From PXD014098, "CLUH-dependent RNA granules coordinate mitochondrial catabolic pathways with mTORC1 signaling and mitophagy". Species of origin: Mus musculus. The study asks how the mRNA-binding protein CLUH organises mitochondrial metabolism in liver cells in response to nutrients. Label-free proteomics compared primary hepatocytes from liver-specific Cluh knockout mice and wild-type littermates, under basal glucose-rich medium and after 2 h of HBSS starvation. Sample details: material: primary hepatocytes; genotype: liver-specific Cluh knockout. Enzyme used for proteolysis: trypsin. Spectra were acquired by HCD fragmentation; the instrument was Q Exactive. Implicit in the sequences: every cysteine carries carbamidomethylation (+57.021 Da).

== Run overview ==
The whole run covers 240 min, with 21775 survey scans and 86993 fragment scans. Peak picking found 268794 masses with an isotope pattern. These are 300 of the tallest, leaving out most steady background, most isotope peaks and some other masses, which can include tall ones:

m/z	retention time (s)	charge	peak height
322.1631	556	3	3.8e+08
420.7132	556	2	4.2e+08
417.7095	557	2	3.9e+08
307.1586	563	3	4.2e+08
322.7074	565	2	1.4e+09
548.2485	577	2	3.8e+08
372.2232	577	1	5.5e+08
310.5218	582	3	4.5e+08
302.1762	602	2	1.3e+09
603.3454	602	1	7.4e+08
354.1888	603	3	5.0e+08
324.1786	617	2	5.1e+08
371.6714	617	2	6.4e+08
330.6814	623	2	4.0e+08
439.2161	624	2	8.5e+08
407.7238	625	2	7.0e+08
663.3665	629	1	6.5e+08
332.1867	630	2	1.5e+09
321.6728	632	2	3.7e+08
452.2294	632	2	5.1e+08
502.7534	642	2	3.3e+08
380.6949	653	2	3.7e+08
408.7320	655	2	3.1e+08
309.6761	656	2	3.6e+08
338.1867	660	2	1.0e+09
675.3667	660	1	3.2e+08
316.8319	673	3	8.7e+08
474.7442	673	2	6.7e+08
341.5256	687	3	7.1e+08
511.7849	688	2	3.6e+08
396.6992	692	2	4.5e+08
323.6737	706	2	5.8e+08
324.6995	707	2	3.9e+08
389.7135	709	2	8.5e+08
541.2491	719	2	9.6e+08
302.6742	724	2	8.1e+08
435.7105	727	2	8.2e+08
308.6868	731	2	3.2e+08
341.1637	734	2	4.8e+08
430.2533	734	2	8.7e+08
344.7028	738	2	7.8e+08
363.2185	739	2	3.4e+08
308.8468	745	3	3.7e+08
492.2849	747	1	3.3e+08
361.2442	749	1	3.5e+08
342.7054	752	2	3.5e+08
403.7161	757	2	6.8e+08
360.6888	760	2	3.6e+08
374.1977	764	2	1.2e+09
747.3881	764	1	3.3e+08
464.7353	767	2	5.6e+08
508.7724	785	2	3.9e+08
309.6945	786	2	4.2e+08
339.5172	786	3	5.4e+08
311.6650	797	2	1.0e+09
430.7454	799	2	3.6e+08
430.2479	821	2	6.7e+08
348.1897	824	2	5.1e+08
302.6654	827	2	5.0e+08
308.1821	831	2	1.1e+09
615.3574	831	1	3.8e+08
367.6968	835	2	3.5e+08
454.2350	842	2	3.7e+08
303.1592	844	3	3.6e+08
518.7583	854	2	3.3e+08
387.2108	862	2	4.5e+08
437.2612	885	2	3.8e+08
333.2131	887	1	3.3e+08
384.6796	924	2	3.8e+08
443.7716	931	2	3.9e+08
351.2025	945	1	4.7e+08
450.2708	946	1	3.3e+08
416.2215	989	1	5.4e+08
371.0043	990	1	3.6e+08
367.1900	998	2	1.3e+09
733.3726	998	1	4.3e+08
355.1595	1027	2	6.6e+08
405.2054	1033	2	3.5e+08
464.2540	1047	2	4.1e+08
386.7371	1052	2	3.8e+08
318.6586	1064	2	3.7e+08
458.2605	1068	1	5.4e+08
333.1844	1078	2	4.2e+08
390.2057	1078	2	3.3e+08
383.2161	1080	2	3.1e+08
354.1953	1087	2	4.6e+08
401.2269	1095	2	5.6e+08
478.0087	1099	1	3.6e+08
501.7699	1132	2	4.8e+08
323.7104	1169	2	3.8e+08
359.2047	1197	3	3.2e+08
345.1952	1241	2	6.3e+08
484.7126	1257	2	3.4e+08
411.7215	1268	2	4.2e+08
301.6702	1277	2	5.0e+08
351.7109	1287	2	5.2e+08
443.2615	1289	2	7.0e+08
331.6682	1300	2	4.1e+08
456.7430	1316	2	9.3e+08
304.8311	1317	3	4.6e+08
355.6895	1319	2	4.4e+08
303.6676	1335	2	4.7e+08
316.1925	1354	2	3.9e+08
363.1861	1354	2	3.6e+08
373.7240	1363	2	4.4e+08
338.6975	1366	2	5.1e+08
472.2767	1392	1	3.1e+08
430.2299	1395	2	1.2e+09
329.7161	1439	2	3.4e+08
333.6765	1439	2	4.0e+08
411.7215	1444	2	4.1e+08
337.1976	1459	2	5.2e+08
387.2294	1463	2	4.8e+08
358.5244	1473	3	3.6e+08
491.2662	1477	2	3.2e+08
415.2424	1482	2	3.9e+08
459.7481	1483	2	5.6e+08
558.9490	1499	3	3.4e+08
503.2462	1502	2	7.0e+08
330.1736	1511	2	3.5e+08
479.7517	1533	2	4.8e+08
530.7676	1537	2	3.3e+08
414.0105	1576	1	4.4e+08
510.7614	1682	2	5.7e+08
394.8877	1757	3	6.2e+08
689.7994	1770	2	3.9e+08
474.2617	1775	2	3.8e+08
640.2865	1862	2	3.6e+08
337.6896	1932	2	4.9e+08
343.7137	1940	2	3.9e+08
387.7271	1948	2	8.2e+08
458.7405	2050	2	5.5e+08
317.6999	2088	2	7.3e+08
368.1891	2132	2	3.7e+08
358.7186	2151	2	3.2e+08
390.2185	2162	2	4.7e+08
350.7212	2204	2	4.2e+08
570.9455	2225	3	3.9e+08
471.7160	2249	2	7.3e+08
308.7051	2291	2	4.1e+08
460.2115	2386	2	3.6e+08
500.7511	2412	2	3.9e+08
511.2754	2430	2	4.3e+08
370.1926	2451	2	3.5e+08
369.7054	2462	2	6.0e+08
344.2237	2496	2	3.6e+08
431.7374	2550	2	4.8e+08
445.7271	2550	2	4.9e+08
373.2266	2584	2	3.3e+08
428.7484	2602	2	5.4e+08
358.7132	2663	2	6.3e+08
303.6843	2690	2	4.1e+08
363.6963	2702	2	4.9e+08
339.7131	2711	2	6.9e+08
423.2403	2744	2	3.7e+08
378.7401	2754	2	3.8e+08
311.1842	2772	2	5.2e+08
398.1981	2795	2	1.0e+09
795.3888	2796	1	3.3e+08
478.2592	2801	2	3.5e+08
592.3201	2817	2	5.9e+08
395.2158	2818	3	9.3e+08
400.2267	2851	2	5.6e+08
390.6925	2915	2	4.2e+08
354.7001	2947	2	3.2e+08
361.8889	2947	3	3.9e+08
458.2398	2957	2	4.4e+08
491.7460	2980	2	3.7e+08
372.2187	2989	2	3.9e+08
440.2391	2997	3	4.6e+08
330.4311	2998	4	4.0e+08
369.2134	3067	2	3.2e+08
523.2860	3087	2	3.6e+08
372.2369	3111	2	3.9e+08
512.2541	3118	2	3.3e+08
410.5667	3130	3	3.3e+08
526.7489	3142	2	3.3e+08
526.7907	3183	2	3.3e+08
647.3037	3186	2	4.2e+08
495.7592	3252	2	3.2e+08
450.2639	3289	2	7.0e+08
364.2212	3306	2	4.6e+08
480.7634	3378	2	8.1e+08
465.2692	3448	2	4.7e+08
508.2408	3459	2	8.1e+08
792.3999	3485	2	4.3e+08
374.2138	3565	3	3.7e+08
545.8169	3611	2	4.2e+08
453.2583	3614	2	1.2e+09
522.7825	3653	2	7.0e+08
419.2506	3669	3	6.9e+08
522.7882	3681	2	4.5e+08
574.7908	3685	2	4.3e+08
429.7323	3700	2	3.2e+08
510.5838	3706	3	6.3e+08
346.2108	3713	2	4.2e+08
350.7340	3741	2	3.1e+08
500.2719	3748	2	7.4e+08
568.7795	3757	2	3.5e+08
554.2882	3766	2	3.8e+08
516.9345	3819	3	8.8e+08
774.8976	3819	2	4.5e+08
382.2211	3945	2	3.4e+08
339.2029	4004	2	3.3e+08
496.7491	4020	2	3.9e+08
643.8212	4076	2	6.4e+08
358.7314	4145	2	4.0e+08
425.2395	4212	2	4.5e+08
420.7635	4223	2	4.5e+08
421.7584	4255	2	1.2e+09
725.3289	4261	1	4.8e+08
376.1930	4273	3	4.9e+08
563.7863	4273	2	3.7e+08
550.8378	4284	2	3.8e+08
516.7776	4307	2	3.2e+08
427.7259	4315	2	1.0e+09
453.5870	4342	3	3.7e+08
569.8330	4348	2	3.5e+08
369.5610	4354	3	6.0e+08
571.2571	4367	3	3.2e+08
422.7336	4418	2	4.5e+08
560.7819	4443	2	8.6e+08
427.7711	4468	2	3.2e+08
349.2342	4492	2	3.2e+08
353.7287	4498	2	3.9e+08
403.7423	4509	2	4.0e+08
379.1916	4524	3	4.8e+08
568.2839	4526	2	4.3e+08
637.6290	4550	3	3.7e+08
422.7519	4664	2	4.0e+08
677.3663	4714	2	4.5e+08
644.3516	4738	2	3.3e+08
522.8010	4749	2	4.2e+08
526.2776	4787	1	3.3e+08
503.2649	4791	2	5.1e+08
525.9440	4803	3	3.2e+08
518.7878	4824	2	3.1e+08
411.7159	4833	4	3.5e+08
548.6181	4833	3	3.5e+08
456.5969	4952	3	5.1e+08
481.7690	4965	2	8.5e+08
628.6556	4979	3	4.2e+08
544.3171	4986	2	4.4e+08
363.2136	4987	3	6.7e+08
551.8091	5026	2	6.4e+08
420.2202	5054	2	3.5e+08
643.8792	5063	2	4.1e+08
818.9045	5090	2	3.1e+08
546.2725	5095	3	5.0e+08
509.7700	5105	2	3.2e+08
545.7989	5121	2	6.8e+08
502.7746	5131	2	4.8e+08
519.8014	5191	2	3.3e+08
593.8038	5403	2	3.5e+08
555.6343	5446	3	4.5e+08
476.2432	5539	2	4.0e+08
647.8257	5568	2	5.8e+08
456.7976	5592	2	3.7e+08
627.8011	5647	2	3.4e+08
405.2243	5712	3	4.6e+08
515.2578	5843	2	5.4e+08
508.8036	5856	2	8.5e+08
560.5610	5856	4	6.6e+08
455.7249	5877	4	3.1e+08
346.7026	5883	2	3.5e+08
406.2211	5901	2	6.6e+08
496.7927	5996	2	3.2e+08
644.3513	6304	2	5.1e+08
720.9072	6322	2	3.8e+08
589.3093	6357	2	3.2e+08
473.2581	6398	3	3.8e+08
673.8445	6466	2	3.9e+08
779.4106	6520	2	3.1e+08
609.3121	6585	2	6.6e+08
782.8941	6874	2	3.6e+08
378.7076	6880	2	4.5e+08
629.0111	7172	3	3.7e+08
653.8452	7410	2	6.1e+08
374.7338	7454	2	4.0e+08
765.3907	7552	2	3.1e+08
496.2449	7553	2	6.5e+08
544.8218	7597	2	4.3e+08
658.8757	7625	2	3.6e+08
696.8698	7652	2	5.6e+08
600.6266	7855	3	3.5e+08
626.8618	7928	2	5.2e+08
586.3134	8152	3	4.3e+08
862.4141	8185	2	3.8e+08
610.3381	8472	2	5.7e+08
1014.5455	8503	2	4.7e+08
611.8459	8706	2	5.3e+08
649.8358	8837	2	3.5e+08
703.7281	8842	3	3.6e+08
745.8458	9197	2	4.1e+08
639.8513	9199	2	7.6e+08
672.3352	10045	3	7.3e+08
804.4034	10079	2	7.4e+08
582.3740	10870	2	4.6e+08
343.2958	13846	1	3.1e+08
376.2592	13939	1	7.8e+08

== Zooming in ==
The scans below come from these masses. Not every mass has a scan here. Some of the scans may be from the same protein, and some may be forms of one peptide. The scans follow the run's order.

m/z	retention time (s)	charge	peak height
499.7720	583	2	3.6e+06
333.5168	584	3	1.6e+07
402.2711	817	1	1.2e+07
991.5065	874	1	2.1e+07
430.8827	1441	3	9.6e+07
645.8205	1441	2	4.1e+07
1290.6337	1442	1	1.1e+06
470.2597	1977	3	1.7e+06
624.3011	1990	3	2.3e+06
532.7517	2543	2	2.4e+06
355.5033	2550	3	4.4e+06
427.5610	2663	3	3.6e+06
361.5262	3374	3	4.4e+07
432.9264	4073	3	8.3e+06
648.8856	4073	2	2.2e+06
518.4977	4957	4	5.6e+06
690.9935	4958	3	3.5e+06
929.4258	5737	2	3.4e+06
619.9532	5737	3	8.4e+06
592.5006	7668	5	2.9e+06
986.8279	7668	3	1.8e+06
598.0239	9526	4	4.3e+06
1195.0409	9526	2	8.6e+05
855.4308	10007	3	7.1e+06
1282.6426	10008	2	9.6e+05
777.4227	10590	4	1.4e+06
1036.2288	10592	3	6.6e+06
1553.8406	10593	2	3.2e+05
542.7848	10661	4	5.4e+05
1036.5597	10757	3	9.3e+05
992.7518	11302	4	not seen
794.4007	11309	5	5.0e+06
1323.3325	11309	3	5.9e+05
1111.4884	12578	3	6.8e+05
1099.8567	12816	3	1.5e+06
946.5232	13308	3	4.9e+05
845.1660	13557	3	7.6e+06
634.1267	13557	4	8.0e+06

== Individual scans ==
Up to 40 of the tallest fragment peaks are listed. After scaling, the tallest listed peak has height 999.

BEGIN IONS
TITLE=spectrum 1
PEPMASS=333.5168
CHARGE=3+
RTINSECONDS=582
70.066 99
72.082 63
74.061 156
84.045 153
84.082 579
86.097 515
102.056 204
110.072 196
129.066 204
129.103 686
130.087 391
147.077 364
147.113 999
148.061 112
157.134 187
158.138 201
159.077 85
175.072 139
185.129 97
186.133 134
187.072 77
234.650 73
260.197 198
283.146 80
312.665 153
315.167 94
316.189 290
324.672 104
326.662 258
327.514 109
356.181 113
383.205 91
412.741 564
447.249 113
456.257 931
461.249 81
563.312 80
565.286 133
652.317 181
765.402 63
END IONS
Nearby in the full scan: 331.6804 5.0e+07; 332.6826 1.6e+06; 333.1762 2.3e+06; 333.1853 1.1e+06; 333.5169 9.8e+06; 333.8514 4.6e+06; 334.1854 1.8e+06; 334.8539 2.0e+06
Putative peptide: SSAREAHLK, probability 99%
Protein: Corrinoid adenosyltransferase MMAB (Mmab, Q9D273)
Assignments: 74.061 y1++; 84.045 imm E-H2O; 84.082 imm K-NH3; 86.097 imm L/I; 102.056 imm E; 110.072 imm H; 129.103 y1-H2O+; 130.087 y1-NH3+; 147.077 a2+; 147.113 y1+; 159.077 int(SA); 175.072 b2+; 234.650 y4++; 260.197 y2+; 327.514 precursor-H2O+++; 412.741 y7++; 447.249 y8-H2O++; 456.257 y8++

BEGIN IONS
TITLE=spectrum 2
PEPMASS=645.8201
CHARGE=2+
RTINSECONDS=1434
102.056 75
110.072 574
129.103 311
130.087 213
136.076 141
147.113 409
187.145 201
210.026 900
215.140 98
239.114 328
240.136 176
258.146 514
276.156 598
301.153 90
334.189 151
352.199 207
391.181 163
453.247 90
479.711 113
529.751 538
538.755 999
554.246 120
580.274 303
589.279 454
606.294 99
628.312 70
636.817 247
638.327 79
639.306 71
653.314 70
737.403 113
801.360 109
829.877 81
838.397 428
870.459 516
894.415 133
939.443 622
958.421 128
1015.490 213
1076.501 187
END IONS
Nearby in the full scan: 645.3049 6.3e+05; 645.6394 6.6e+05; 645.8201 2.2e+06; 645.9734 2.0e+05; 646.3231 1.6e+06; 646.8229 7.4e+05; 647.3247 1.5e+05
Putative peptide: ITHTGQVYDEK, probability 99%
Protein: NADH dehydrogenase [ubiquinone] iron-sulfur protein 6, mitochondrial (Ndufs6, P52503)
Assignments: 102.056 imm E; 110.072 imm H; 129.103 y1-H2O+; 130.087 y1-NH3+; 136.076 imm Y; 147.113 y1+; 187.145 a2+; 215.140 b2+; 239.114 int(TH); 258.146 y2-H2O+; 276.156 y2+; 334.189 b3-H2O+; 352.199 b3+; 391.181 y3+; 453.247 b4+; 529.751 y9-H2O++; 538.755 y9++; 554.246 y4+; 580.274 y10-H2O++; 589.279 y10++; 636.817 precursor-H2O++; 638.327 b6+; 653.314 y5+; 737.403 b7+; 838.397 y7+; 939.443 y8+; 1015.490 b9+; 1076.501 y9+

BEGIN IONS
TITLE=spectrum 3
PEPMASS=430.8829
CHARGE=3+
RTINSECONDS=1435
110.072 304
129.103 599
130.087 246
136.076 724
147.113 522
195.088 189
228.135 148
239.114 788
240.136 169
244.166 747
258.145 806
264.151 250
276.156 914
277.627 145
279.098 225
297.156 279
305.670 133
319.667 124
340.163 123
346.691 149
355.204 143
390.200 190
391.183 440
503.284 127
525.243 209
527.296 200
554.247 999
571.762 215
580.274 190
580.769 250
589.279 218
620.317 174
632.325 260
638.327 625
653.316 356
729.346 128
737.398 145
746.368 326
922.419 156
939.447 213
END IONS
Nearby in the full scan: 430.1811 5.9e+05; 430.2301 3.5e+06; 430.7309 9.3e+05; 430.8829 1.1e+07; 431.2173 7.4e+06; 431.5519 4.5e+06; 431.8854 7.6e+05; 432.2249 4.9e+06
Same neutral mass as scan 2, in a different charge state and at about the same time. The peaks in common include scan 2's b7+, y1+, y2+, y3+, y4+, y5+, y8+ and y10++.
Putative peptide: ITHTGQVYDEK, probability 99%
Protein: NADH dehydrogenase [ubiquinone] iron-sulfur protein 6, mitochondrial (Ndufs6, P52503)
Assignments: 110.072 imm H; 129.103 y1-H2O+; 130.087 y1-NH3+; 136.076 imm Y; 147.113 y1+; 228.135 int(QV); 239.114 int(TH); 258.145 y2-H2O+; 276.156 y2+; 277.627 y4++; 279.098 int(YD); 319.667 b6++; 340.163 int(THT); 391.183 y3+; 554.247 y4+; 580.274 y10-H2O++; 580.769 y10-NH3++; 589.279 y10++; 620.317 b6-H2O+; 638.327 b6+; 653.316 y5+; 737.398 b7+; 922.419 y8-NH3+; 939.447 y8+

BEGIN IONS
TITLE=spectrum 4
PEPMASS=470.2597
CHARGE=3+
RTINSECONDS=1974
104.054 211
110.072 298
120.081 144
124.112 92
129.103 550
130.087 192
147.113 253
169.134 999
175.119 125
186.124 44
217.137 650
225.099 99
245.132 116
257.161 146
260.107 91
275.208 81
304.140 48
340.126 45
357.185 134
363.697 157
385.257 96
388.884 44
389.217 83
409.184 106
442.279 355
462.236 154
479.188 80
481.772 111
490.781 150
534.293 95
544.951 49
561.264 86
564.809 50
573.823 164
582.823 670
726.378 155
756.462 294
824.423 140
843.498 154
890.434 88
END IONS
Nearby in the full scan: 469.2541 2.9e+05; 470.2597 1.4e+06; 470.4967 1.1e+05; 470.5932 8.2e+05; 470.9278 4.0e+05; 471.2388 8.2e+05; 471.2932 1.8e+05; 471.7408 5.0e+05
Putative peptide: LMPSHSPSTPVKK, probability 99%
Protein: Uncharacterized protein (2310061I04Rik, Q3UM69)
Assignments: 104.054 imm M; 110.072 imm H; 129.103 y1-H2O+; 130.087 y1-NH3+; 147.113 y1+; 217.137 a2+; 225.099 int(SH); 245.132 b2+; 275.208 y2+; 388.884 y11+++; 409.184 int(PSHS); 481.772 y9-H2O++; 490.781 y9++; 534.293 y10++; 573.823 y11-H2O++; 582.823 y11++; 756.462 y7+; 843.498 y8+

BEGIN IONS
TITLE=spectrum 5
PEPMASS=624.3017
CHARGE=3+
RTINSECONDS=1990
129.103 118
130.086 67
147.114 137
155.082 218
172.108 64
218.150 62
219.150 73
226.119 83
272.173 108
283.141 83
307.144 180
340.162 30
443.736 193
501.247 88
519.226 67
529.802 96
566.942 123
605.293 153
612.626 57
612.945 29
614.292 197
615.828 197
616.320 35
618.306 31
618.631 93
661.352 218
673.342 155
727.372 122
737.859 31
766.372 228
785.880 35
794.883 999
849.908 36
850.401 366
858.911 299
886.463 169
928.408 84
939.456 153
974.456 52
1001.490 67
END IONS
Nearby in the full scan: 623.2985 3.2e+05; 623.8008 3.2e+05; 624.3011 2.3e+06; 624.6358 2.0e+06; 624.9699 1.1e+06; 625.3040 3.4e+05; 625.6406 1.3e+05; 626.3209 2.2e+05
Putative peptide: GPQGGEDGDRLQPSSTAAK, probability 99%
Protein: Corrinoid adenosyltransferase MMAB (Mmab, Q9D273)
Assignments: 129.103 y1-H2O+; 130.086 y1-NH3+; 147.114 y1+; 155.082 b2+; 218.150 y2+; 226.119 int(PQ); 283.141 b3+; 340.162 b4+; 529.802 y10++; 605.293 y18+++; 615.828 y12++; 618.631 precursor-NH3+++; 661.352 y7+; 673.342 y13++; 737.859 y14++; 766.372 y15++; 785.880 y16-H2O++; 794.883 y16++; 849.908 y17-H2O++; 850.401 y17-NH3++; 858.911 y17++

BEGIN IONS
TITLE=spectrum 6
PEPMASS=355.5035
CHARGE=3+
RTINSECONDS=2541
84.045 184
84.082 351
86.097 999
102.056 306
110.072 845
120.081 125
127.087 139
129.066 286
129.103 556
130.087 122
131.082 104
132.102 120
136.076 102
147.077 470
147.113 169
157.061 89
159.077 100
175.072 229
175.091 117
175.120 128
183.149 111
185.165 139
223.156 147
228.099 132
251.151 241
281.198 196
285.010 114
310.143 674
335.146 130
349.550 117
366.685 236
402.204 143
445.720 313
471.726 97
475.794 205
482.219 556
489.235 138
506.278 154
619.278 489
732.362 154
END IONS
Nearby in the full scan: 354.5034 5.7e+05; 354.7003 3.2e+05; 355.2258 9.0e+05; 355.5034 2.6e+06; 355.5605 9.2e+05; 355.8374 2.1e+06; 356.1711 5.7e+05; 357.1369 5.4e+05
Putative peptide: SSSALHFCR, probability 99%
Protein: Corrinoid adenosyltransferase MMAB (Mmab, Q9D273)
Assignments: 86.097 imm L/I; 110.072 imm H; 120.081 imm F; 131.082 int(SA-CO); 147.077 a2+; 157.061 b2-H2O+; 159.077 int(SA); 175.072 b2+; 175.120 y1+; 223.156 int(LH-CO); 251.151 int(LH); 310.143 y4++; 366.685 y5++; 402.204 y6++; 445.720 y7++; 482.219 y3+; 489.235 y8++; 619.278 y4+; 732.362 y5+

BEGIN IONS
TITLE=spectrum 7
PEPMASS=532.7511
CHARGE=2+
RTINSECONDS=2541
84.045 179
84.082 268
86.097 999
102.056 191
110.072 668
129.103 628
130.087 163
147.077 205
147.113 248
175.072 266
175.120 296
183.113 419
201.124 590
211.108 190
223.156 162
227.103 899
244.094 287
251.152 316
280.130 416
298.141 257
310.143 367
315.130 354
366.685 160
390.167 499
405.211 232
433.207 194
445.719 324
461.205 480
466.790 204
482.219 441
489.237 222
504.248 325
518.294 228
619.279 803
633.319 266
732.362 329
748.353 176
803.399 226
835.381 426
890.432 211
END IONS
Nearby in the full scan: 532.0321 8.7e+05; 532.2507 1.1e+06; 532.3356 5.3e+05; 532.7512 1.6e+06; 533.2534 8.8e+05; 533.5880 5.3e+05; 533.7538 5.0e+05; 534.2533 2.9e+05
Same neutral mass as scan 6, at another charge and at about the same time. Recurring here: scan 6's y1+, y3+, y4+, y4++, y5+, y5++, y7++ and y8++.
Putative peptide: SSSALHFCR, probability 99%
Protein: Corrinoid adenosyltransferase MMAB (Mmab, Q9D273)
Assignments: 86.097 imm L/I; 110.072 imm H; 147.077 a2+; 175.072 b2+; 175.120 y1+; 223.156 int(LH-CO); 244.094 b3-H2O+; 251.152 int(LH); 310.143 y4++; 315.130 b4-H2O+; 366.685 y5++; 445.719 y7++; 482.219 y3+; 489.237 y8++; 619.279 y4+; 732.362 y5+; 803.399 y6+; 890.432 y7+

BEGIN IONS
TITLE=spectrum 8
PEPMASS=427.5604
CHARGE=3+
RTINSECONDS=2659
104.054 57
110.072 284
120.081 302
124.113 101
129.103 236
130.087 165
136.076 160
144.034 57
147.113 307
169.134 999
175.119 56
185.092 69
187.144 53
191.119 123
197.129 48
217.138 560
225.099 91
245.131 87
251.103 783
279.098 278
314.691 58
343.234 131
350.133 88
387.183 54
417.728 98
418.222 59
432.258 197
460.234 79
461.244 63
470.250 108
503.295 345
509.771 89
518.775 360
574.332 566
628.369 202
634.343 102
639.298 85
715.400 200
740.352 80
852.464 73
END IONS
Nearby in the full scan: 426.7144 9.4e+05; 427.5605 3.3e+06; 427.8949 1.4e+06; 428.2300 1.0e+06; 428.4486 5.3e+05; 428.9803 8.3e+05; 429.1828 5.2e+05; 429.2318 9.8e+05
Compared with scan 4, the neutral mass is about 128.10 Da lighter. The peaks in common include that scan's b2+ and y1+. Moved by the same mass, divided by the ion's charge: that scan's y7+ to 628.369 (y6+ here), y8+ to 715.400 (y7+ here), y10++ to 470.250 (y9++ here), y11++ to 518.775 (y10++ here).
Putative peptide: LMPSHSPSTPVK, probability 99%
Protein: Uncharacterized protein (2310061I04Rik, Q3UM69)
Assignments: 104.054 imm M; 110.072 imm H; 129.103 y1-H2O+; 130.087 y1-NH3+; 147.113 y1+; 217.138 a2+; 245.131 b2+; 314.691 y6++; 343.234 y3+; 417.728 y8-H2O++; 418.222 y8-NH3++; 461.244 y9-H2O++; 470.250 y9++; 509.771 y10-H2O++; 518.775 y10++; 628.369 y6+; 715.400 y7+; 852.464 y8+

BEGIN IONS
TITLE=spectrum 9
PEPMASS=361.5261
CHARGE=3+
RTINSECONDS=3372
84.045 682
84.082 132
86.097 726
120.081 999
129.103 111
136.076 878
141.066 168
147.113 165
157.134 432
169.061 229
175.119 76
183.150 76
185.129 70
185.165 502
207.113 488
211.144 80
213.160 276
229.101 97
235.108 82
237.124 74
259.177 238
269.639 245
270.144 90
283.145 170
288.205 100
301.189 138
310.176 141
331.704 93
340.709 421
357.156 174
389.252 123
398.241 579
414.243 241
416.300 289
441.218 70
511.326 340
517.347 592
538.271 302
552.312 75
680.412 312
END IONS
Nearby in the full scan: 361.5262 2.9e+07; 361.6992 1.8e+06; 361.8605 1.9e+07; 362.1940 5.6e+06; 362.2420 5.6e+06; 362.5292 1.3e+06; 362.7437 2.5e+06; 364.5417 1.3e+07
Putative peptide: ECLYTLKR, probability 95%
Protein: MAP kinase-activating death domain protein (Madd, Q80U28)
Assignments: 84.045 imm E-H2O; 84.082 imm K-NH3; 86.097 imm L/I; 136.076 imm Y; 175.119 y1+; 259.177 y4++; 331.704 y5-H2O++; 340.709 y5++; 416.300 y3+; 517.347 y4+; 680.412 y5+

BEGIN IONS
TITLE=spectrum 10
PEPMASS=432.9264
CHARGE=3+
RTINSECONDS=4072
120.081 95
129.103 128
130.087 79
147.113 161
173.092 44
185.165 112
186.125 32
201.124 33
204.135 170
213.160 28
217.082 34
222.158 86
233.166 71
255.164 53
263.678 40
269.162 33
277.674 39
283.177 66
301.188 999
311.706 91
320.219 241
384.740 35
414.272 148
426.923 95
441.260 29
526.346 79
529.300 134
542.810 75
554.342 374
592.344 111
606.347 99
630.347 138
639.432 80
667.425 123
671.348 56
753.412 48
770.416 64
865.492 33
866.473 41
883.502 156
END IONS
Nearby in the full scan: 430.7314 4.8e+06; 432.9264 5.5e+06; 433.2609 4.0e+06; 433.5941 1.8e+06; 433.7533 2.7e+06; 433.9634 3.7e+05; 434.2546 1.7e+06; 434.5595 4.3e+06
Putative peptide: LVRGQLTDIPGK, probability 99%
Protein: Lysophospholipid acyltransferase 5 (Lpcat3, Q91V01)
Assignments: 129.103 y1-H2O+; 130.087 y1-NH3+; 147.113 y1+; 185.165 a2+; 186.125 y2-H2O+; 204.135 y2+; 213.160 b2+; 217.082 int(TD); 269.162 b5-NH3++; 277.674 b5++; 283.177 y3-H2O+; 301.188 y3+; 384.740 b7++; 414.272 y4+; 426.923 precursor-H2O+++; 441.260 int(VRGQ); 526.346 a5+; 529.300 y5+; 542.810 y10++; 554.342 b5+; 592.344 y11++; 630.347 y6+; 639.432 a6+; 667.425 b6+; 865.492 b8-H2O+; 866.473 b8-NH3+; 883.502 b8+

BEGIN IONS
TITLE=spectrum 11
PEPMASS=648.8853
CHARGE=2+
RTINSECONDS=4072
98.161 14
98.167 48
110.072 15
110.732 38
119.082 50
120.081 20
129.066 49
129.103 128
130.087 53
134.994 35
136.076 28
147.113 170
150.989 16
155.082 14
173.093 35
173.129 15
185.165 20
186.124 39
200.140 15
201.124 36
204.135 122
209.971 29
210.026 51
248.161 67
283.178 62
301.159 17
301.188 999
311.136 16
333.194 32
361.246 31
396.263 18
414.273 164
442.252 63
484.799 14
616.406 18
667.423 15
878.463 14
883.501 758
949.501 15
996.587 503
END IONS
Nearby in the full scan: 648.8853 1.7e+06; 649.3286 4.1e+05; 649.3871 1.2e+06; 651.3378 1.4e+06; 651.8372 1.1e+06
The same neutral mass as scan 10, in a different charge state and at about the same time. Recurring here: scan 10's b6+, b8+, y1+, y2+, y3+ and y4+.
Putative peptide: LVRGQLTDIPGK, probability 90%
Protein: Lysophospholipid acyltransferase 5 (Lpcat3, Q91V01)
Assignments: 129.103 y1-H2O+; 130.087 y1-NH3+; 147.113 y1+; 155.082 int(PG); 185.165 a2+; 186.124 y2-H2O+; 204.135 y2+; 283.178 y3-H2O+; 301.188 y3+; 396.263 y4-H2O+; 414.273 y4+; 442.252 b8++; 667.423 b6+; 883.501 b8+; 996.587 b9+

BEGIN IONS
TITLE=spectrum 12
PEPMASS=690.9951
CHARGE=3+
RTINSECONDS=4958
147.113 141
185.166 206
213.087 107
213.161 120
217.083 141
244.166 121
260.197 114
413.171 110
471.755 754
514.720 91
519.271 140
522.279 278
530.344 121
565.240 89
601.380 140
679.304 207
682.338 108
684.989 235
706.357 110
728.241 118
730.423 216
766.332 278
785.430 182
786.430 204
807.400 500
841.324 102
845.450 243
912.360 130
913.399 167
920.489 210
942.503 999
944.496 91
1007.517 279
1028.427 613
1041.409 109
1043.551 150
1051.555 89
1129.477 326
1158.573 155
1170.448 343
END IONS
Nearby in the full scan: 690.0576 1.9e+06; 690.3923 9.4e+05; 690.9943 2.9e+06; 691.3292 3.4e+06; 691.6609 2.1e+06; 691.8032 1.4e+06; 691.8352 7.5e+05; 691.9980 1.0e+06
Putative peptide: GRGTFCSFDTPDEAIRNK, probability 99%
Protein: 4-aminobutyrate aminotransferase, mitochondrial (Abat, P61922)
Assignments: 147.113 y1+; 213.087 int(PD); 217.083 int(DT); 413.171 int(PDEA); 471.755 y8++; 514.720 b9++; 519.271 b5+; 522.279 y9++; 530.344 y4+; 565.240 b10++; 601.380 y5+; 679.304 b6+; 684.989 precursor-H2O+++; 730.423 y6+; 766.332 b7+; 845.450 y7+; 913.399 b8+; 942.503 y8+; 1028.427 b9+; 1043.551 y9+; 1129.477 b10+; 1158.573 y10+

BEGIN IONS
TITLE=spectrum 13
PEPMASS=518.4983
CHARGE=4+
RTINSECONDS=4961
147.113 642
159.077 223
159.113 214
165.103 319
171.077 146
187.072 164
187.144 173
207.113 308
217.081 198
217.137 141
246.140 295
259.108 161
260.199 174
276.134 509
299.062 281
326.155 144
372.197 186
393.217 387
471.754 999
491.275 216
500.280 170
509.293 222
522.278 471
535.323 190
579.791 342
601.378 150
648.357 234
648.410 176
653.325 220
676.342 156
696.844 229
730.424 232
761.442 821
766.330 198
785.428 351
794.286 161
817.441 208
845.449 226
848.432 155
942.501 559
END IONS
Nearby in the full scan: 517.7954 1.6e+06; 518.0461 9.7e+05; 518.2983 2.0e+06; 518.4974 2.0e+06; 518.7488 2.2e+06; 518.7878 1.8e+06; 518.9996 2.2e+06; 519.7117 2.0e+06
The same neutral mass as scan 12, at another charge and at about the same time. The peaks in common include scan 12's b7+, y1+, y5+, y6+, y7+, y8+, y8++ and y9++.
Putative peptide: GRGTFCSFDTPDEAIRNK, probability 99%
Protein: 4-aminobutyrate aminotransferase, mitochondrial (Abat, P61922)
Assignments: 147.113 y1+; 372.197 b4+; 471.754 y8++; 522.278 y9++; 579.791 y10++; 601.378 y5+; 653.325 y11++; 696.844 y12++; 730.424 y6+; 766.330 b7+; 845.449 y7+; 942.501 y8+

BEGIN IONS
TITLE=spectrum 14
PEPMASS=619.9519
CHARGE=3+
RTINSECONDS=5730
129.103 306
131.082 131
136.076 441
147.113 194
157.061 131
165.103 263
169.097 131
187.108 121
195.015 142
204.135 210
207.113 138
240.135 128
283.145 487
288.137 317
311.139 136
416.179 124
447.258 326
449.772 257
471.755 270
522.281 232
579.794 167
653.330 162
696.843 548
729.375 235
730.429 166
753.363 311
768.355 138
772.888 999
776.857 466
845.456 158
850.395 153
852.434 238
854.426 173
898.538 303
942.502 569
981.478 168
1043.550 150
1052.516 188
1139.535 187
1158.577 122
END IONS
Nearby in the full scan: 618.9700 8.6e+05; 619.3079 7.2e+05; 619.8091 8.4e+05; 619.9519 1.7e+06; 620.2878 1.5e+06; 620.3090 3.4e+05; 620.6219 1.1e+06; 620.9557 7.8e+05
Relative to scan 12, the neutral mass is about 213.13 Da lighter. Recurring here: that scan's y1+, y6+, y7+, y8+, y8++, y9+, y9++ and y10+.
Putative peptide: GTFCSFDTPDEAIRNK, probability 99%
Protein: 4-aminobutyrate aminotransferase, mitochondrial (Abat, P61922)
Assignments: 129.103 y1-H2O+; 131.082 y2++; 147.113 y1+; 288.137 b3-H2O+; 471.755 y8++; 522.281 y9++; 579.794 y10++; 653.330 y11++; 696.843 y12++; 730.429 y6+; 776.857 y13++; 845.456 y7+; 850.395 y14++; 942.502 y8+; 1043.550 y9+; 1158.577 y10+

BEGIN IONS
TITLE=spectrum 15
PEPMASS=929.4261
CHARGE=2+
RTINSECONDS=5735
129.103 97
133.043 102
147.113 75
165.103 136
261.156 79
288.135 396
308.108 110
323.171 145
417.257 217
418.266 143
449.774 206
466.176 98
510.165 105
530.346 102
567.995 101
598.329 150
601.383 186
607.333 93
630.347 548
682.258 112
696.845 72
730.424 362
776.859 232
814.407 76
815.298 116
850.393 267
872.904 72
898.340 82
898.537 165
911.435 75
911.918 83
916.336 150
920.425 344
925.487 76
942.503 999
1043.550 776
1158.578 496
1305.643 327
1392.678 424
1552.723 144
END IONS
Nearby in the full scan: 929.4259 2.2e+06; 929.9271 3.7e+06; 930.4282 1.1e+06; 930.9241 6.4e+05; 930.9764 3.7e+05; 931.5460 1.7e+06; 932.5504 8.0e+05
The same neutral mass as scan 14, in a different charge state and at about the same time. Recurring here: scan 14's y1+, y6+, y8+, y9+, y10+, y12++, y13++ and y14++.
Putative peptide: GTFCSFDTPDEAIRNK, probability 99%
Protein: 4-aminobutyrate aminotransferase, mitochondrial (Abat, P61922)
Assignments: 129.103 y1-H2O+; 133.043 imm C(cam); 147.113 y1+; 261.156 y2+; 288.135 b3-H2O+; 308.108 int(FC); 417.257 y3+; 466.176 b4+; 510.165 int(CSFD); 530.346 y4+; 601.383 y5+; 696.845 y12++; 730.424 y6+; 776.859 y13++; 815.298 b7+; 850.393 y14++; 898.340 b8-H2O+; 920.425 precursor-H2O++; 942.503 y8+; 1043.550 y9+; 1158.578 y10+; 1305.643 y11+; 1392.678 y12+; 1552.723 y13+

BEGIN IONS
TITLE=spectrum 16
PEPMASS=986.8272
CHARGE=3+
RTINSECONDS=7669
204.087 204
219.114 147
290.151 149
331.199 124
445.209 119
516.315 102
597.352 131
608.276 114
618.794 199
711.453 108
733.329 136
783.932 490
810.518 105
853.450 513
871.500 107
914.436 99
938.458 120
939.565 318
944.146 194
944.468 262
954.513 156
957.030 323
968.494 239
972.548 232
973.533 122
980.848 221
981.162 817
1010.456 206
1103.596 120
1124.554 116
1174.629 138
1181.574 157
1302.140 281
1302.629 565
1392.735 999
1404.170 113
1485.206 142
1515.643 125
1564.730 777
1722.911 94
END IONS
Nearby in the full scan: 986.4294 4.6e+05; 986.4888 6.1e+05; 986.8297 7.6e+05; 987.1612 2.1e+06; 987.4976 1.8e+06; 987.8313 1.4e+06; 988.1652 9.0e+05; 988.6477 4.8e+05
Putative peptide: RTVAGIIVEPIQSEGGDNHASDDFFRK, probability 90%
Protein: 4-aminobutyrate aminotransferase, mitochondrial (Abat, P61922)
Assignments: 597.352 y4+; 618.794 y10++; 711.453 b7+; 733.329 y13++; 810.518 b8+; 853.450 b17-NH3++; 914.436 y7+; 939.565 b9+; 981.162 precursor-NH3+++; 1010.456 y18++; 1181.574 b23++; 1722.911 b17+

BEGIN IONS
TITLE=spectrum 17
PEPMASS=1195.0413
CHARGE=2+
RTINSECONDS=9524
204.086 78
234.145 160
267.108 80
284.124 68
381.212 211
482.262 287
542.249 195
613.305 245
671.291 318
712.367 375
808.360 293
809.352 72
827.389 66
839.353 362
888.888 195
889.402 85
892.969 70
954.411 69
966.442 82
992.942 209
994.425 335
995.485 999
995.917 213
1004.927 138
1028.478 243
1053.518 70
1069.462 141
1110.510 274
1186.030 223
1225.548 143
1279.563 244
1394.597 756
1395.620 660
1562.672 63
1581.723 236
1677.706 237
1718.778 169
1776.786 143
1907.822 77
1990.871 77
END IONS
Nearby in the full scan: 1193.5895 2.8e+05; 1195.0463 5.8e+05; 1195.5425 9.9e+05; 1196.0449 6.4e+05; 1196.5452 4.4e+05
Putative peptide: FWAHEHWGLDDPADVMTFSK, probability 99%
Protein: 4-aminobutyrate aminotransferase, mitochondrial (Abat, P61922)
Assignments: 234.145 y2+; 267.108 int(HE); 284.124 int(DPA); 381.212 y3+; 482.262 y4+; 542.249 b4+; 613.305 y5+; 671.291 b5+; 712.367 y6+; 808.360 b6+; 827.389 y7+; 839.353 b14++; 888.888 b15++; 954.411 b16++; 992.942 y17++; 994.425 b7+; 995.485 y9+; 995.917 b17-H2O++; 1004.927 b17++; 1028.478 y18++; 1069.462 b18-H2O++; 1110.510 y10+; 1186.030 precursor-H2O++; 1225.548 y11+; 1279.563 b10+; 1394.597 b11+; 1395.620 y13+; 1562.672 b13+; 1581.723 y14+; 1677.706 b14+; 1718.778 y15+; 1776.786 b15+; 1907.822 b16+; 1990.871 b17-H2O+

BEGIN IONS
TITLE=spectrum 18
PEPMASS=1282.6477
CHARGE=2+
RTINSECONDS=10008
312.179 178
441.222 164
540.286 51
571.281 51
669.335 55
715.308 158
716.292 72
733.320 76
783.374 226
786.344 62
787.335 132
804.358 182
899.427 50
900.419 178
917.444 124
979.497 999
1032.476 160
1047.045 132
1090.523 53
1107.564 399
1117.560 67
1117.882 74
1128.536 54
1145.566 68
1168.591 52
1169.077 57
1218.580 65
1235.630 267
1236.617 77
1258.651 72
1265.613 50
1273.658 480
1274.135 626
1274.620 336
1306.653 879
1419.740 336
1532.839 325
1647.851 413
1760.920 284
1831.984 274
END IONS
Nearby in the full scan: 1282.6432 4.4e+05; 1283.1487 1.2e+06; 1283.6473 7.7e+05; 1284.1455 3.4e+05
Putative peptide: EVNENFAIDLIAQQPVNEVEHR, probability 99%
Protein: NADH dehydrogenase [ubiquinone] iron-sulfur protein 6, mitochondrial (Ndufs6, P52503)
Assignments: 312.179 y2+; 441.222 y3+; 540.286 y4+; 669.335 y5+; 715.308 b6-H2O+; 716.292 b6-NH3+; 733.320 b6+; 783.374 y6+; 786.344 b7-H2O+; 787.335 b7-NH3+; 804.358 b7+; 899.427 b8-H2O+; 900.419 b8-NH3+; 917.444 b8+; 979.497 y8+; 1032.476 b9+; 1047.045 y18++; 1090.523 y9-NH3+; 1107.564 y9+; 1117.560 a10+; 1128.536 b10-NH3+; 1145.566 b10+; 1168.591 y20++; 1218.580 y10-NH3+; 1235.630 y10+; 1258.651 b11+; 1273.658 precursor-H2O++; 1274.135 precursor-NH3++; 1306.653 y11+; 1419.740 y12+; 1532.839 y13+; 1647.851 y14+; 1760.920 y15+; 1831.984 y16+

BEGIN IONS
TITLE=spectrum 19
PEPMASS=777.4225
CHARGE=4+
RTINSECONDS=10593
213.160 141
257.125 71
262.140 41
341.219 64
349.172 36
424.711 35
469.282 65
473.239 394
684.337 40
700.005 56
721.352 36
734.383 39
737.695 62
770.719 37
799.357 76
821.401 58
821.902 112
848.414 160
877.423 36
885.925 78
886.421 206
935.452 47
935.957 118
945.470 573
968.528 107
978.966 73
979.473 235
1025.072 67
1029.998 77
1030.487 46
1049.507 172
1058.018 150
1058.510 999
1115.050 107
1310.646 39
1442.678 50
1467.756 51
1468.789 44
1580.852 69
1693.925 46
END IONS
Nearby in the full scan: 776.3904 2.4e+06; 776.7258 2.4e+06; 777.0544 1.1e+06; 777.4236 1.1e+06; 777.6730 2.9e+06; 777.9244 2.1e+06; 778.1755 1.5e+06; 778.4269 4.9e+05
Putative peptide: LVQQPQNASTFINRPALGILPPENFVDK, probability 90%
Protein: 4-aminobutyrate aminotransferase, mitochondrial (Abat, P61922)
Assignments: 213.160 b2+; 262.140 y2+; 341.219 b3+; 424.711 y7++; 469.282 b4+; 473.239 y8++; 684.337 int(PPENFV); 848.414 y7+; 945.470 y8+; 968.528 b18++; 1025.072 b19++

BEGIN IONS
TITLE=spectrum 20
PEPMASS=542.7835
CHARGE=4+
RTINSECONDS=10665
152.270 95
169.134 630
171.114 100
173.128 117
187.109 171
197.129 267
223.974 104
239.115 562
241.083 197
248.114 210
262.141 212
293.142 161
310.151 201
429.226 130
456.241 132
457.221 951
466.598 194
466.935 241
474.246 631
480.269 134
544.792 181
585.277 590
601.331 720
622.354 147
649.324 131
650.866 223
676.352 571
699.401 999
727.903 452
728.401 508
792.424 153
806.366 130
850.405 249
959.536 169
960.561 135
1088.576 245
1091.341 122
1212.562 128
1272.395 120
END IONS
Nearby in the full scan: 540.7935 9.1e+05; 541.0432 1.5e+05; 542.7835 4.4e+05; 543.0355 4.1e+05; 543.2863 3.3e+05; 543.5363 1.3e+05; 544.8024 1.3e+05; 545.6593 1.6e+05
Putative peptide: HTAFQEGPVLELERWIDK, probability 99%
Protein: Corrinoid adenosyltransferase MMAB (Mmab, Q9D273)
Assignments: 169.134 int(PV-CO); 197.129 int(PV); 239.115 b2+; 262.141 y2+; 293.142 b5++; 310.151 b3+; 429.226 a4+; 457.221 b4+; 466.598 y11+++; 466.935 y11+++ M+1; 480.269 y7++; 544.792 y8++; 585.277 b5+; 601.331 y9++; 650.866 y10++; 699.401 y11++; 727.903 y12++; 728.401 y12++ M+1; 792.424 y13++; 959.536 y7+; 1088.576 y8+

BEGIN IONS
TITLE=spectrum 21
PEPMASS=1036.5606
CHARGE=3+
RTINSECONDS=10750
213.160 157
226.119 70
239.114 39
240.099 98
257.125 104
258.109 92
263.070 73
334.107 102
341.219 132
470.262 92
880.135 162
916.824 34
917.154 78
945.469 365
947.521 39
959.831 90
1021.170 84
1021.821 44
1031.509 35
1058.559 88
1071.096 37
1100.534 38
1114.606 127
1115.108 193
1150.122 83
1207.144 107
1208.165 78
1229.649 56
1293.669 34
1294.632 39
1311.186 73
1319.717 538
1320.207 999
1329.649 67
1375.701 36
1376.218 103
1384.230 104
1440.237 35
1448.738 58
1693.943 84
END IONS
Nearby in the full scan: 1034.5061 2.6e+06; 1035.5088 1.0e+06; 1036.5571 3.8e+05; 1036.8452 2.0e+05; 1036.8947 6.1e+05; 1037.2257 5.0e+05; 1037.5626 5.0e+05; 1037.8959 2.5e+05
Compared with scan 19, this peptide measures about 1.00 Da heavier. The peaks in common include scan 19's b2+, b3+ and y8+.
Putative peptide: LVQQ[Deamidated]PQNASTFINRPALGILPPENFVDK, probability 80%; something else, probability 20%
Protein: 4-aminobutyrate aminotransferase, mitochondrial (Abat, P61922), if the peptide is right
Assignments: 213.160 b2+; 341.219 b3+; 470.262 b4+; 945.469 y8+; 1058.559 y9+; 1071.096 y19++; 1114.606 y20++; 1115.108 y20++ M+1; 1150.122 y21++; 1207.144 y22++; 1311.186 y24-NH3++; 1319.717 y24++; 1375.701 y25-NH3++; 1384.230 y25++

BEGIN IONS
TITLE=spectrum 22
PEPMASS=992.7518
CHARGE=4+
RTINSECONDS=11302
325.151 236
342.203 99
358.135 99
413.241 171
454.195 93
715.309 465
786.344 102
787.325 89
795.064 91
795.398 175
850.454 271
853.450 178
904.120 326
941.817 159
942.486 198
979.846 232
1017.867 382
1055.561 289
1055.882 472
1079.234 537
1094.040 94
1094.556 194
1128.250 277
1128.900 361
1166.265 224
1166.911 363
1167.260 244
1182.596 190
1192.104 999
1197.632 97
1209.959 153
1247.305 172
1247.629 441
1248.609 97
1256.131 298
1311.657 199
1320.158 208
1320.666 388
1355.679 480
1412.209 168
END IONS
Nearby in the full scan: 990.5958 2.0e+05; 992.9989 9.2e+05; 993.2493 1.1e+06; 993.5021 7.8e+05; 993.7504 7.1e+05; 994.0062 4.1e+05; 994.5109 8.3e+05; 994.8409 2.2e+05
Putative peptide: EVNENFAIDLIAQQPVNEVEHRIIACDGGGGALGHPK, probability 90%
Protein: NADH dehydrogenase [ubiquinone] iron-sulfur protein 6, mitochondrial (Ndufs6, P52503)
Assignments: 325.151 b3-H2O+; 342.203 int(IDL); 358.135 int(NEN); 413.241 int(AIDL); 454.195 b4-H2O+; 715.309 b6-H2O+; 786.344 b7-H2O+; 787.325 b7-NH3+; 795.064 y23+++; 795.398 y23+++ M+1; 850.454 y10+; 904.120 y26+++; 941.817 y27+++; 1055.561 y30+++; 1079.234 y31+++; 1094.040 y21++; 1128.250 y32+++; 1166.265 y33+++; 1192.104 y23++; 1247.305 y35+++; 1247.629 y24-NH3++; 1256.131 y24++; 1311.657 b12-H2O+; 1320.158 y25++; 1320.666 y25++ M+1; 1355.679 y26++; 1412.209 y27++

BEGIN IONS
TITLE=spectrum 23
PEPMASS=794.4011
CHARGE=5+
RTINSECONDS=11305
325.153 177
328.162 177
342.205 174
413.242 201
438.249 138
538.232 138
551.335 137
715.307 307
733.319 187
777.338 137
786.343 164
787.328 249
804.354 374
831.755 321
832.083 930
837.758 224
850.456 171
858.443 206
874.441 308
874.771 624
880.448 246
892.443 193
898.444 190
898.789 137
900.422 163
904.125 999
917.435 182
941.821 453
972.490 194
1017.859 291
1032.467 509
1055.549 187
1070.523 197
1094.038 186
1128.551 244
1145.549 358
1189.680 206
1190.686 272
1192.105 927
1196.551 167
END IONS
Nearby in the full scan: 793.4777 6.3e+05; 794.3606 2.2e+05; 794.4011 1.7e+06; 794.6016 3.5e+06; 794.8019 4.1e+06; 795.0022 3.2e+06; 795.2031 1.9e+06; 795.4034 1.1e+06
Same neutral mass as scan 22, in a different charge state and at about the same time. Shared peaks include scan 22's y10+, y21++, y23++, y26+++, y27+++ and y30+++.
Putative peptide: EVNENFAIDLIAQQPVNEVEHRIIACDGGGGALGHPK, probability 90%
Protein: NADH dehydrogenase [ubiquinone] iron-sulfur protein 6, mitochondrial (Ndufs6, P52503)
Assignments: 325.153 b3-H2O+; 328.162 int(AQQ); 342.205 int(IDL); 413.242 int(AIDL); 438.249 y4+; 551.335 y5+; 715.307 b6-H2O+; 733.319 b6+; 786.343 b7-H2O+; 787.328 b7-NH3+; 804.354 b7+; 837.758 y24+++; 850.456 y10+; 858.443 y17++; 880.448 y25+++; 900.422 b8-NH3+; 904.125 y26+++; 917.435 b8+; 941.821 y27+++; 972.490 y19++; 1017.859 y29+++; 1032.467 b9+; 1055.549 y30+++; 1094.038 y21++; 1145.549 b10+; 1192.105 y23++; 1196.551 y13+

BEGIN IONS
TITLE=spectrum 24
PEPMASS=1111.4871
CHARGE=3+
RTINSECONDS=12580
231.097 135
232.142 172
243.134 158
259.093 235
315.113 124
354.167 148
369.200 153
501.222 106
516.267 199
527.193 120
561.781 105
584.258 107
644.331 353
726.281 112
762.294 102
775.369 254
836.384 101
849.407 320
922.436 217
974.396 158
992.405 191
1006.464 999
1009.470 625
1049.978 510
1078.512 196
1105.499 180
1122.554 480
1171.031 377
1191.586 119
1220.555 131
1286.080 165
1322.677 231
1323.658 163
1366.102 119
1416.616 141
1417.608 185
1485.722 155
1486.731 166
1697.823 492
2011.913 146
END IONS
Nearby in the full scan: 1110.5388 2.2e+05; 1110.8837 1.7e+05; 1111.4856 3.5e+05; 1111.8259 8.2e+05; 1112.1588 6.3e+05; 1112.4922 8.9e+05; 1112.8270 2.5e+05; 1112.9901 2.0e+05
Putative peptide: EELETCMVNQSPGCPDYSILSFMGAFHGR, probability 99%
Protein: 4-aminobutyrate aminotransferase, mitochondrial (Abat, P61922)
Assignments: 231.097 a2+; 232.142 y2+; 243.134 int(EL); 259.093 b2+; 315.113 int(PGC); 354.167 b3-H2O+; 369.200 y3+; 501.222 b4+; 516.267 y4+; 527.193 int(PGCPD); 561.781 y10++; 584.258 b5-H2O+; 644.331 y6+; 762.294 b6+; 775.369 y7+; 849.407 y15++; 922.436 y8+; 974.396 b8-H2O+; 992.405 b8+; 1006.464 y18++; 1009.470 y9+; 1049.978 y19++; 1105.499 precursor-H2O+++; 1122.554 y10+; 1171.031 y21++; 1220.555 y22++; 1286.080 y23++; 1322.677 y12+; 1366.102 y24++; 1416.616 y25++; 1485.722 y13+; 1486.731 y13+ M+1; 1697.823 y15+; 2011.913 y18+

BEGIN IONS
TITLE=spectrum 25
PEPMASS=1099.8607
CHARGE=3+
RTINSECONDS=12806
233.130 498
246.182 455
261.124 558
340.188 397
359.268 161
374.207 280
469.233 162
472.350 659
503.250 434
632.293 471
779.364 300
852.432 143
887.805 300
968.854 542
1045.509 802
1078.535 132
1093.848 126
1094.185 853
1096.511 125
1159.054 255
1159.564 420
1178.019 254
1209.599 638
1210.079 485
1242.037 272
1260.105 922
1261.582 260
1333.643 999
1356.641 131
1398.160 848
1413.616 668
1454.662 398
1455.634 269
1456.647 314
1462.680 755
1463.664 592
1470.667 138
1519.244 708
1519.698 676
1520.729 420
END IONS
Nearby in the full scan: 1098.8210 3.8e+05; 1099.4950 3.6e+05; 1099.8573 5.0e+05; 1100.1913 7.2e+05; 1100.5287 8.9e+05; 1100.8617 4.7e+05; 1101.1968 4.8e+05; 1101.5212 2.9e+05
Putative peptide: YPLEEFTTDNQQEEARCLEEVEDLIVK, probability 90%
Protein: 4-aminobutyrate aminotransferase, mitochondrial (Abat, P61922)
Assignments: 233.130 a2+; 246.182 y2+; 261.124 b2+; 340.188 int(PLE); 359.268 y3+; 374.207 b3+; 469.233 int(PLEE); 472.350 y4+; 503.250 b4+; 632.293 b5+; 779.364 b6+; 1045.509 y26+++; 1093.848 precursor-H2O+++; 1094.185 precursor-NH3+++; 1159.054 y19++; 1159.564 y19++ M+1; 1242.037 b20++; 1260.105 y21++; 1333.643 y22++; 1398.160 y23++; 1413.616 b23++; 1462.680 y24++; 1519.244 y25++

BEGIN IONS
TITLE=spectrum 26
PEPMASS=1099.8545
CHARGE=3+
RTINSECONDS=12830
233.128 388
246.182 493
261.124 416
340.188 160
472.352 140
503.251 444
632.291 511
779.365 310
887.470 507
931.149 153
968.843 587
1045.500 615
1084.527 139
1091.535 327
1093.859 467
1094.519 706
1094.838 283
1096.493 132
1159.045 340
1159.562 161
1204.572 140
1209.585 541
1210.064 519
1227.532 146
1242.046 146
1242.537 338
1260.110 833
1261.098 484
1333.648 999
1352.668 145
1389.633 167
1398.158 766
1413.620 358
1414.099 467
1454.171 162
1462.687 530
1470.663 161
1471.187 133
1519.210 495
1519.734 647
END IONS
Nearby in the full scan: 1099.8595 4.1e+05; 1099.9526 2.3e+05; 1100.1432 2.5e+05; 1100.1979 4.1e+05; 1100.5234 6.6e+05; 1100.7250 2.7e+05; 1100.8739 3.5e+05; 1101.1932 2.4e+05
The same precursor as scan 25 and at about the same time. Recurring here: scan 25's y2+, y4+, y19++, y21++, y22++, y23++, y24++ and y26+++.
Putative peptide: YPLEEFTTDNQQEEARCLEEVEDLIVK, probability 90%
Protein: 4-aminobutyrate aminotransferase, mitochondrial (Abat, P61922)
Assignments: 233.128 a2+; 246.182 y2+; 261.124 b2+; 340.188 int(PLE); 472.352 y4+; 503.251 b4+; 632.291 b5+; 779.365 b6+; 1045.500 y26+++; 1093.859 precursor-H2O+++; 1096.493 b9+; 1159.045 y19++; 1209.585 y20++; 1242.046 b20++; 1260.110 y21++; 1333.648 y22++; 1389.633 y23-NH3++; 1398.158 y23++; 1413.620 b23++; 1454.171 y24-NH3++; 1462.687 y24++; 1519.210 y25++

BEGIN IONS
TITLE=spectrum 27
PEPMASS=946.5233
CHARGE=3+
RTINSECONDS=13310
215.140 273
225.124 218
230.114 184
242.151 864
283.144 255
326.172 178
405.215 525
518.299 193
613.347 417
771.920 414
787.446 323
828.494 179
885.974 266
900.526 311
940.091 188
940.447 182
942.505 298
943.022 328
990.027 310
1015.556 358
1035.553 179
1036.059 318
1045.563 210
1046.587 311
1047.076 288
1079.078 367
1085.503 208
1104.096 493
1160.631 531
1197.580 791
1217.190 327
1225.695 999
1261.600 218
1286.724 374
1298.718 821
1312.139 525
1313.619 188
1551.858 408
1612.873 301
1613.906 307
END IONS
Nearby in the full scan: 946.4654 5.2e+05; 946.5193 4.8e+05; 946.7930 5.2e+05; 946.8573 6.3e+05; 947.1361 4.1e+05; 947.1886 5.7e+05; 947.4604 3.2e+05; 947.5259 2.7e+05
Putative peptide: LQYLIDLGRVDPTQPIDLTQLVNGR, probability 90%
Protein: Large ribosomal subunit protein uL15m (Mrpl15, Q9CPR5)
Assignments: 215.140 int(LT); 225.124 b2-NH3+; 230.114 int(TQ); 242.151 b2+; 326.172 int(PID); 405.215 b3+; 518.299 b4+; 613.347 y11++; 787.446 y7+; 900.526 y8+; 990.027 y18++; 1015.556 y9+; 1046.587 y19++; 1104.096 y20++; 1160.631 y21++; 1217.190 y22++; 1225.695 y11+; 1286.724 b11+; 1298.718 y23++; 1551.858 y14+; 1612.873 b14+

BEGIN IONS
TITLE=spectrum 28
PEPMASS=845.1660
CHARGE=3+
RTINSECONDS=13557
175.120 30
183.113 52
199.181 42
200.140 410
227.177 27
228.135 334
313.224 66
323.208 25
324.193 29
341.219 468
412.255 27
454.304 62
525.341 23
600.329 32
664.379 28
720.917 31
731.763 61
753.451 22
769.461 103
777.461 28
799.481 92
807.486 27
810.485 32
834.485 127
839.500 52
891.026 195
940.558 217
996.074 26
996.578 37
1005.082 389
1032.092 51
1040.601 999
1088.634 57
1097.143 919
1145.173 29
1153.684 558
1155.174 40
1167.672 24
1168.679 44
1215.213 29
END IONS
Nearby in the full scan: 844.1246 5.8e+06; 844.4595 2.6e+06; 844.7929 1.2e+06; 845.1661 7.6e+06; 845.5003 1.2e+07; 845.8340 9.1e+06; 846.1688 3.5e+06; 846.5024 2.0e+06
Putative peptide: NLLLAEVINIIKREDLLNNVAR, probability 99%
Protein: 4-aminobutyrate aminotransferase, mitochondrial (Abat, P61922)
Assignments: 175.120 y1+; 199.181 int(LL-CO); 200.140 a2+; 227.177 int(LL); 228.135 b2+; 313.224 a3+; 323.208 b3-H2O+; 324.193 b3-NH3+; 341.219 b3+; 454.304 b4+; 525.341 b5+; 600.329 y10++; 664.379 y11++; 720.917 y12++; 731.763 y19+++; 753.451 b7+; 769.461 y20+++; 777.461 y13++; 799.481 y7+; 834.485 y14++; 839.500 precursor-NH3+++; 891.026 y15++; 940.558 y16++; 996.074 y17-H2O++; 996.578 y17-H2O++ M+1; 1005.082 y17++; 1032.092 y18-NH3++; 1040.601 y18++; 1088.634 y19-NH3++; 1097.143 y19++; 1145.173 y20-NH3++; 1153.684 y20++

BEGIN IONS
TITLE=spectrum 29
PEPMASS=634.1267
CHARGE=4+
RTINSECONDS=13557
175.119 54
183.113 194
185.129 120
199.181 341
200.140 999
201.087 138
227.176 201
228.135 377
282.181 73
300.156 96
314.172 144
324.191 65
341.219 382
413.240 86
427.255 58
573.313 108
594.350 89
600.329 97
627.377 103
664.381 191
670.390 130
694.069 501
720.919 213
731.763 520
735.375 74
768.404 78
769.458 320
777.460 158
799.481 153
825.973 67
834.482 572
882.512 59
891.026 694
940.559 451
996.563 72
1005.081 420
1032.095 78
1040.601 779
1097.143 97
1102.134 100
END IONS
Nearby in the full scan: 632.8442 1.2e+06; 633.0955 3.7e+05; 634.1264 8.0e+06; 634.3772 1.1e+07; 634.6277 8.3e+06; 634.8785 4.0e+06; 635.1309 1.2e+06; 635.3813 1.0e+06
Same neutral mass as scan 28, in a different charge state and at about the same time. Shared peaks include scan 28's y14++, y15++, y16++, y17++, y18++, y19++, y19+++ and y20+++.
Putative peptide: NLLLAEVINIIKREDLLNNVAR, probability 99%
Protein: 4-aminobutyrate aminotransferase, mitochondrial (Abat, P61922)
Assignments: 175.119 y1+; 185.129 int(LA); 199.181 int(LL-CO); 200.140 a2+; 201.087 int(AE); 227.176 int(LL); 228.135 b2+; 300.156 int(AEV); 314.172 int(LAE); 324.191 b3-NH3+; 341.219 b3+; 413.240 int(LAEV); 427.255 int(LLAE); 573.313 y5+; 594.350 y15+++; 600.329 y10++; 627.377 y16+++; 664.381 y11++; 670.390 y17+++; 694.069 y18+++; 720.919 y12++; 731.763 y19+++; 769.458 y20+++; 777.460 y13++; 799.481 y7+; 825.973 y14-NH3++; 834.482 y14++; 882.512 y15-NH3++; 891.026 y15++; 940.559 y16++; 996.563 y17-NH3++; 1005.081 y17++; 1032.095 y18-NH3++; 1040.601 y18++; 1097.143 y19++

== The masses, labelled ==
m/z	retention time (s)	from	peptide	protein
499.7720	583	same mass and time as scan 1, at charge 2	SSAREAHLK	Mmab
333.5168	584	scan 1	SSAREAHLK	Mmab
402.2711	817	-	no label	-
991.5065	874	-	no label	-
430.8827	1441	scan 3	ITHTGQVYDEK	Ndufs6
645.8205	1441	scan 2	ITHTGQVYDEK	Ndufs6
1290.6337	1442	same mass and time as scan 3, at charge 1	ITHTGQVYDEK	Ndufs6
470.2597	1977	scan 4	LMPSHSPSTPVKK	Uncharacterized protein (Q3UM69)
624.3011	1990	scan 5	GPQGGEDGDRLQPSSTAAK	Mmab
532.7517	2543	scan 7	SSSALHFCR	Mmab
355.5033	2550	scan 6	SSSALHFCR	Mmab
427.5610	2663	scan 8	LMPSHSPSTPVK	Uncharacterized protein (Q3UM69)
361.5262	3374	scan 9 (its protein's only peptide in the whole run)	ECLYTLKR	Madd (rests on one peptide)
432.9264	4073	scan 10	LVRGQLTDIPGK	Lpcat3
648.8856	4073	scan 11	LVRGQLTDIPGK	Lpcat3
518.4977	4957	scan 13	GRGTFCSFDTPDEAIRNK	Abat
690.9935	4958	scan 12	GRGTFCSFDTPDEAIRNK	Abat
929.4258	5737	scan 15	GTFCSFDTPDEAIRNK	Abat
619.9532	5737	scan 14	GTFCSFDTPDEAIRNK	Abat
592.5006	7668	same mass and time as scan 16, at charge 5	RTVAGIIVEPIQSEGGDNHASDDFFRK	Abat
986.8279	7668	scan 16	RTVAGIIVEPIQSEGGDNHASDDFFRK	Abat
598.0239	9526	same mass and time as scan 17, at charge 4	FWAHEHWGLDDPADVMTFSK	Abat
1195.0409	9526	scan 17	FWAHEHWGLDDPADVMTFSK	Abat
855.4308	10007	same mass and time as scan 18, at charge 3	EVNENFAIDLIAQQPVNEVEHR	Ndufs6
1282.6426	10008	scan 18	EVNENFAIDLIAQQPVNEVEHR	Ndufs6
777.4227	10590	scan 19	LVQQPQNASTFINRPALGILPPENFVDK	Abat
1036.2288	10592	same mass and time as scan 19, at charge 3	LVQQPQNASTFINRPALGILPPENFVDK	Abat
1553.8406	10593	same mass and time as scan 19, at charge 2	LVQQPQNASTFINRPALGILPPENFVDK	Abat
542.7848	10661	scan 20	HTAFQEGPVLELERWIDK	Mmab
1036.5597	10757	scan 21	LVQQ[Deamidated]PQNASTFINRPALGILPPENFVDK (uncertain)	Abat, if the peptide is right
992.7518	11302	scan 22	EVNENFAIDLIAQQPVNEVEHRIIACDGGGGALGHPK	Ndufs6
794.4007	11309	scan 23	EVNENFAIDLIAQQPVNEVEHRIIACDGGGGALGHPK	Ndufs6
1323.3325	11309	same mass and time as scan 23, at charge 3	EVNENFAIDLIAQQPVNEVEHRIIACDGGGGALGHPK	Ndufs6
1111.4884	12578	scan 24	EELETCMVNQSPGCPDYSILSFMGAFHGR	Abat
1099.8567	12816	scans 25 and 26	YPLEEFTTDNQQEEARCLEEVEDLIVK	Abat
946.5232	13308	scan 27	LQYLIDLGRVDPTQPIDLTQLVNGR	Mrpl15
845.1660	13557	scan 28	NLLLAEVINIIKREDLLNNVAR	Abat
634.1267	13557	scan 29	NLLLAEVINIIKREDLLNNVAR	Abat

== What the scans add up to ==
- Scans 1, 5, 6, 7 and 20: 4 peptides of Corrinoid adenosyltransferase MMAB (Mmab, Q9D273). These scans cover residues 30-48, 127-153 and 172-180 of its 237 residues.
- Scans 2, 3, 18, 22 and 23: 3 peptides of NADH dehydrogenase [ubiquinone] iron-sulfur protein 6, mitochondrial (Ndufs6, P52503). These scans cover residues 31-41 and 54-90 of its 116 residues.
- Scans 4 and 8: 2 peptides of Uncharacterized protein (2310061I04Rik, Q3UM69). These scans cover residues 302-314 of its 338 residues.
- Scans 12, 13, 14, 15, 16, 17, 19, 24, 25, 26, 28 and 29: 8 peptides of 4-aminobutyrate aminotransferase, mitochondrial (Abat, P61922). These scans cover residues 115-142, 192-220, 253-279, 285-311, 338-357, 389-410 and 435-452 of its 500 residues. Scan 21 may belong here too.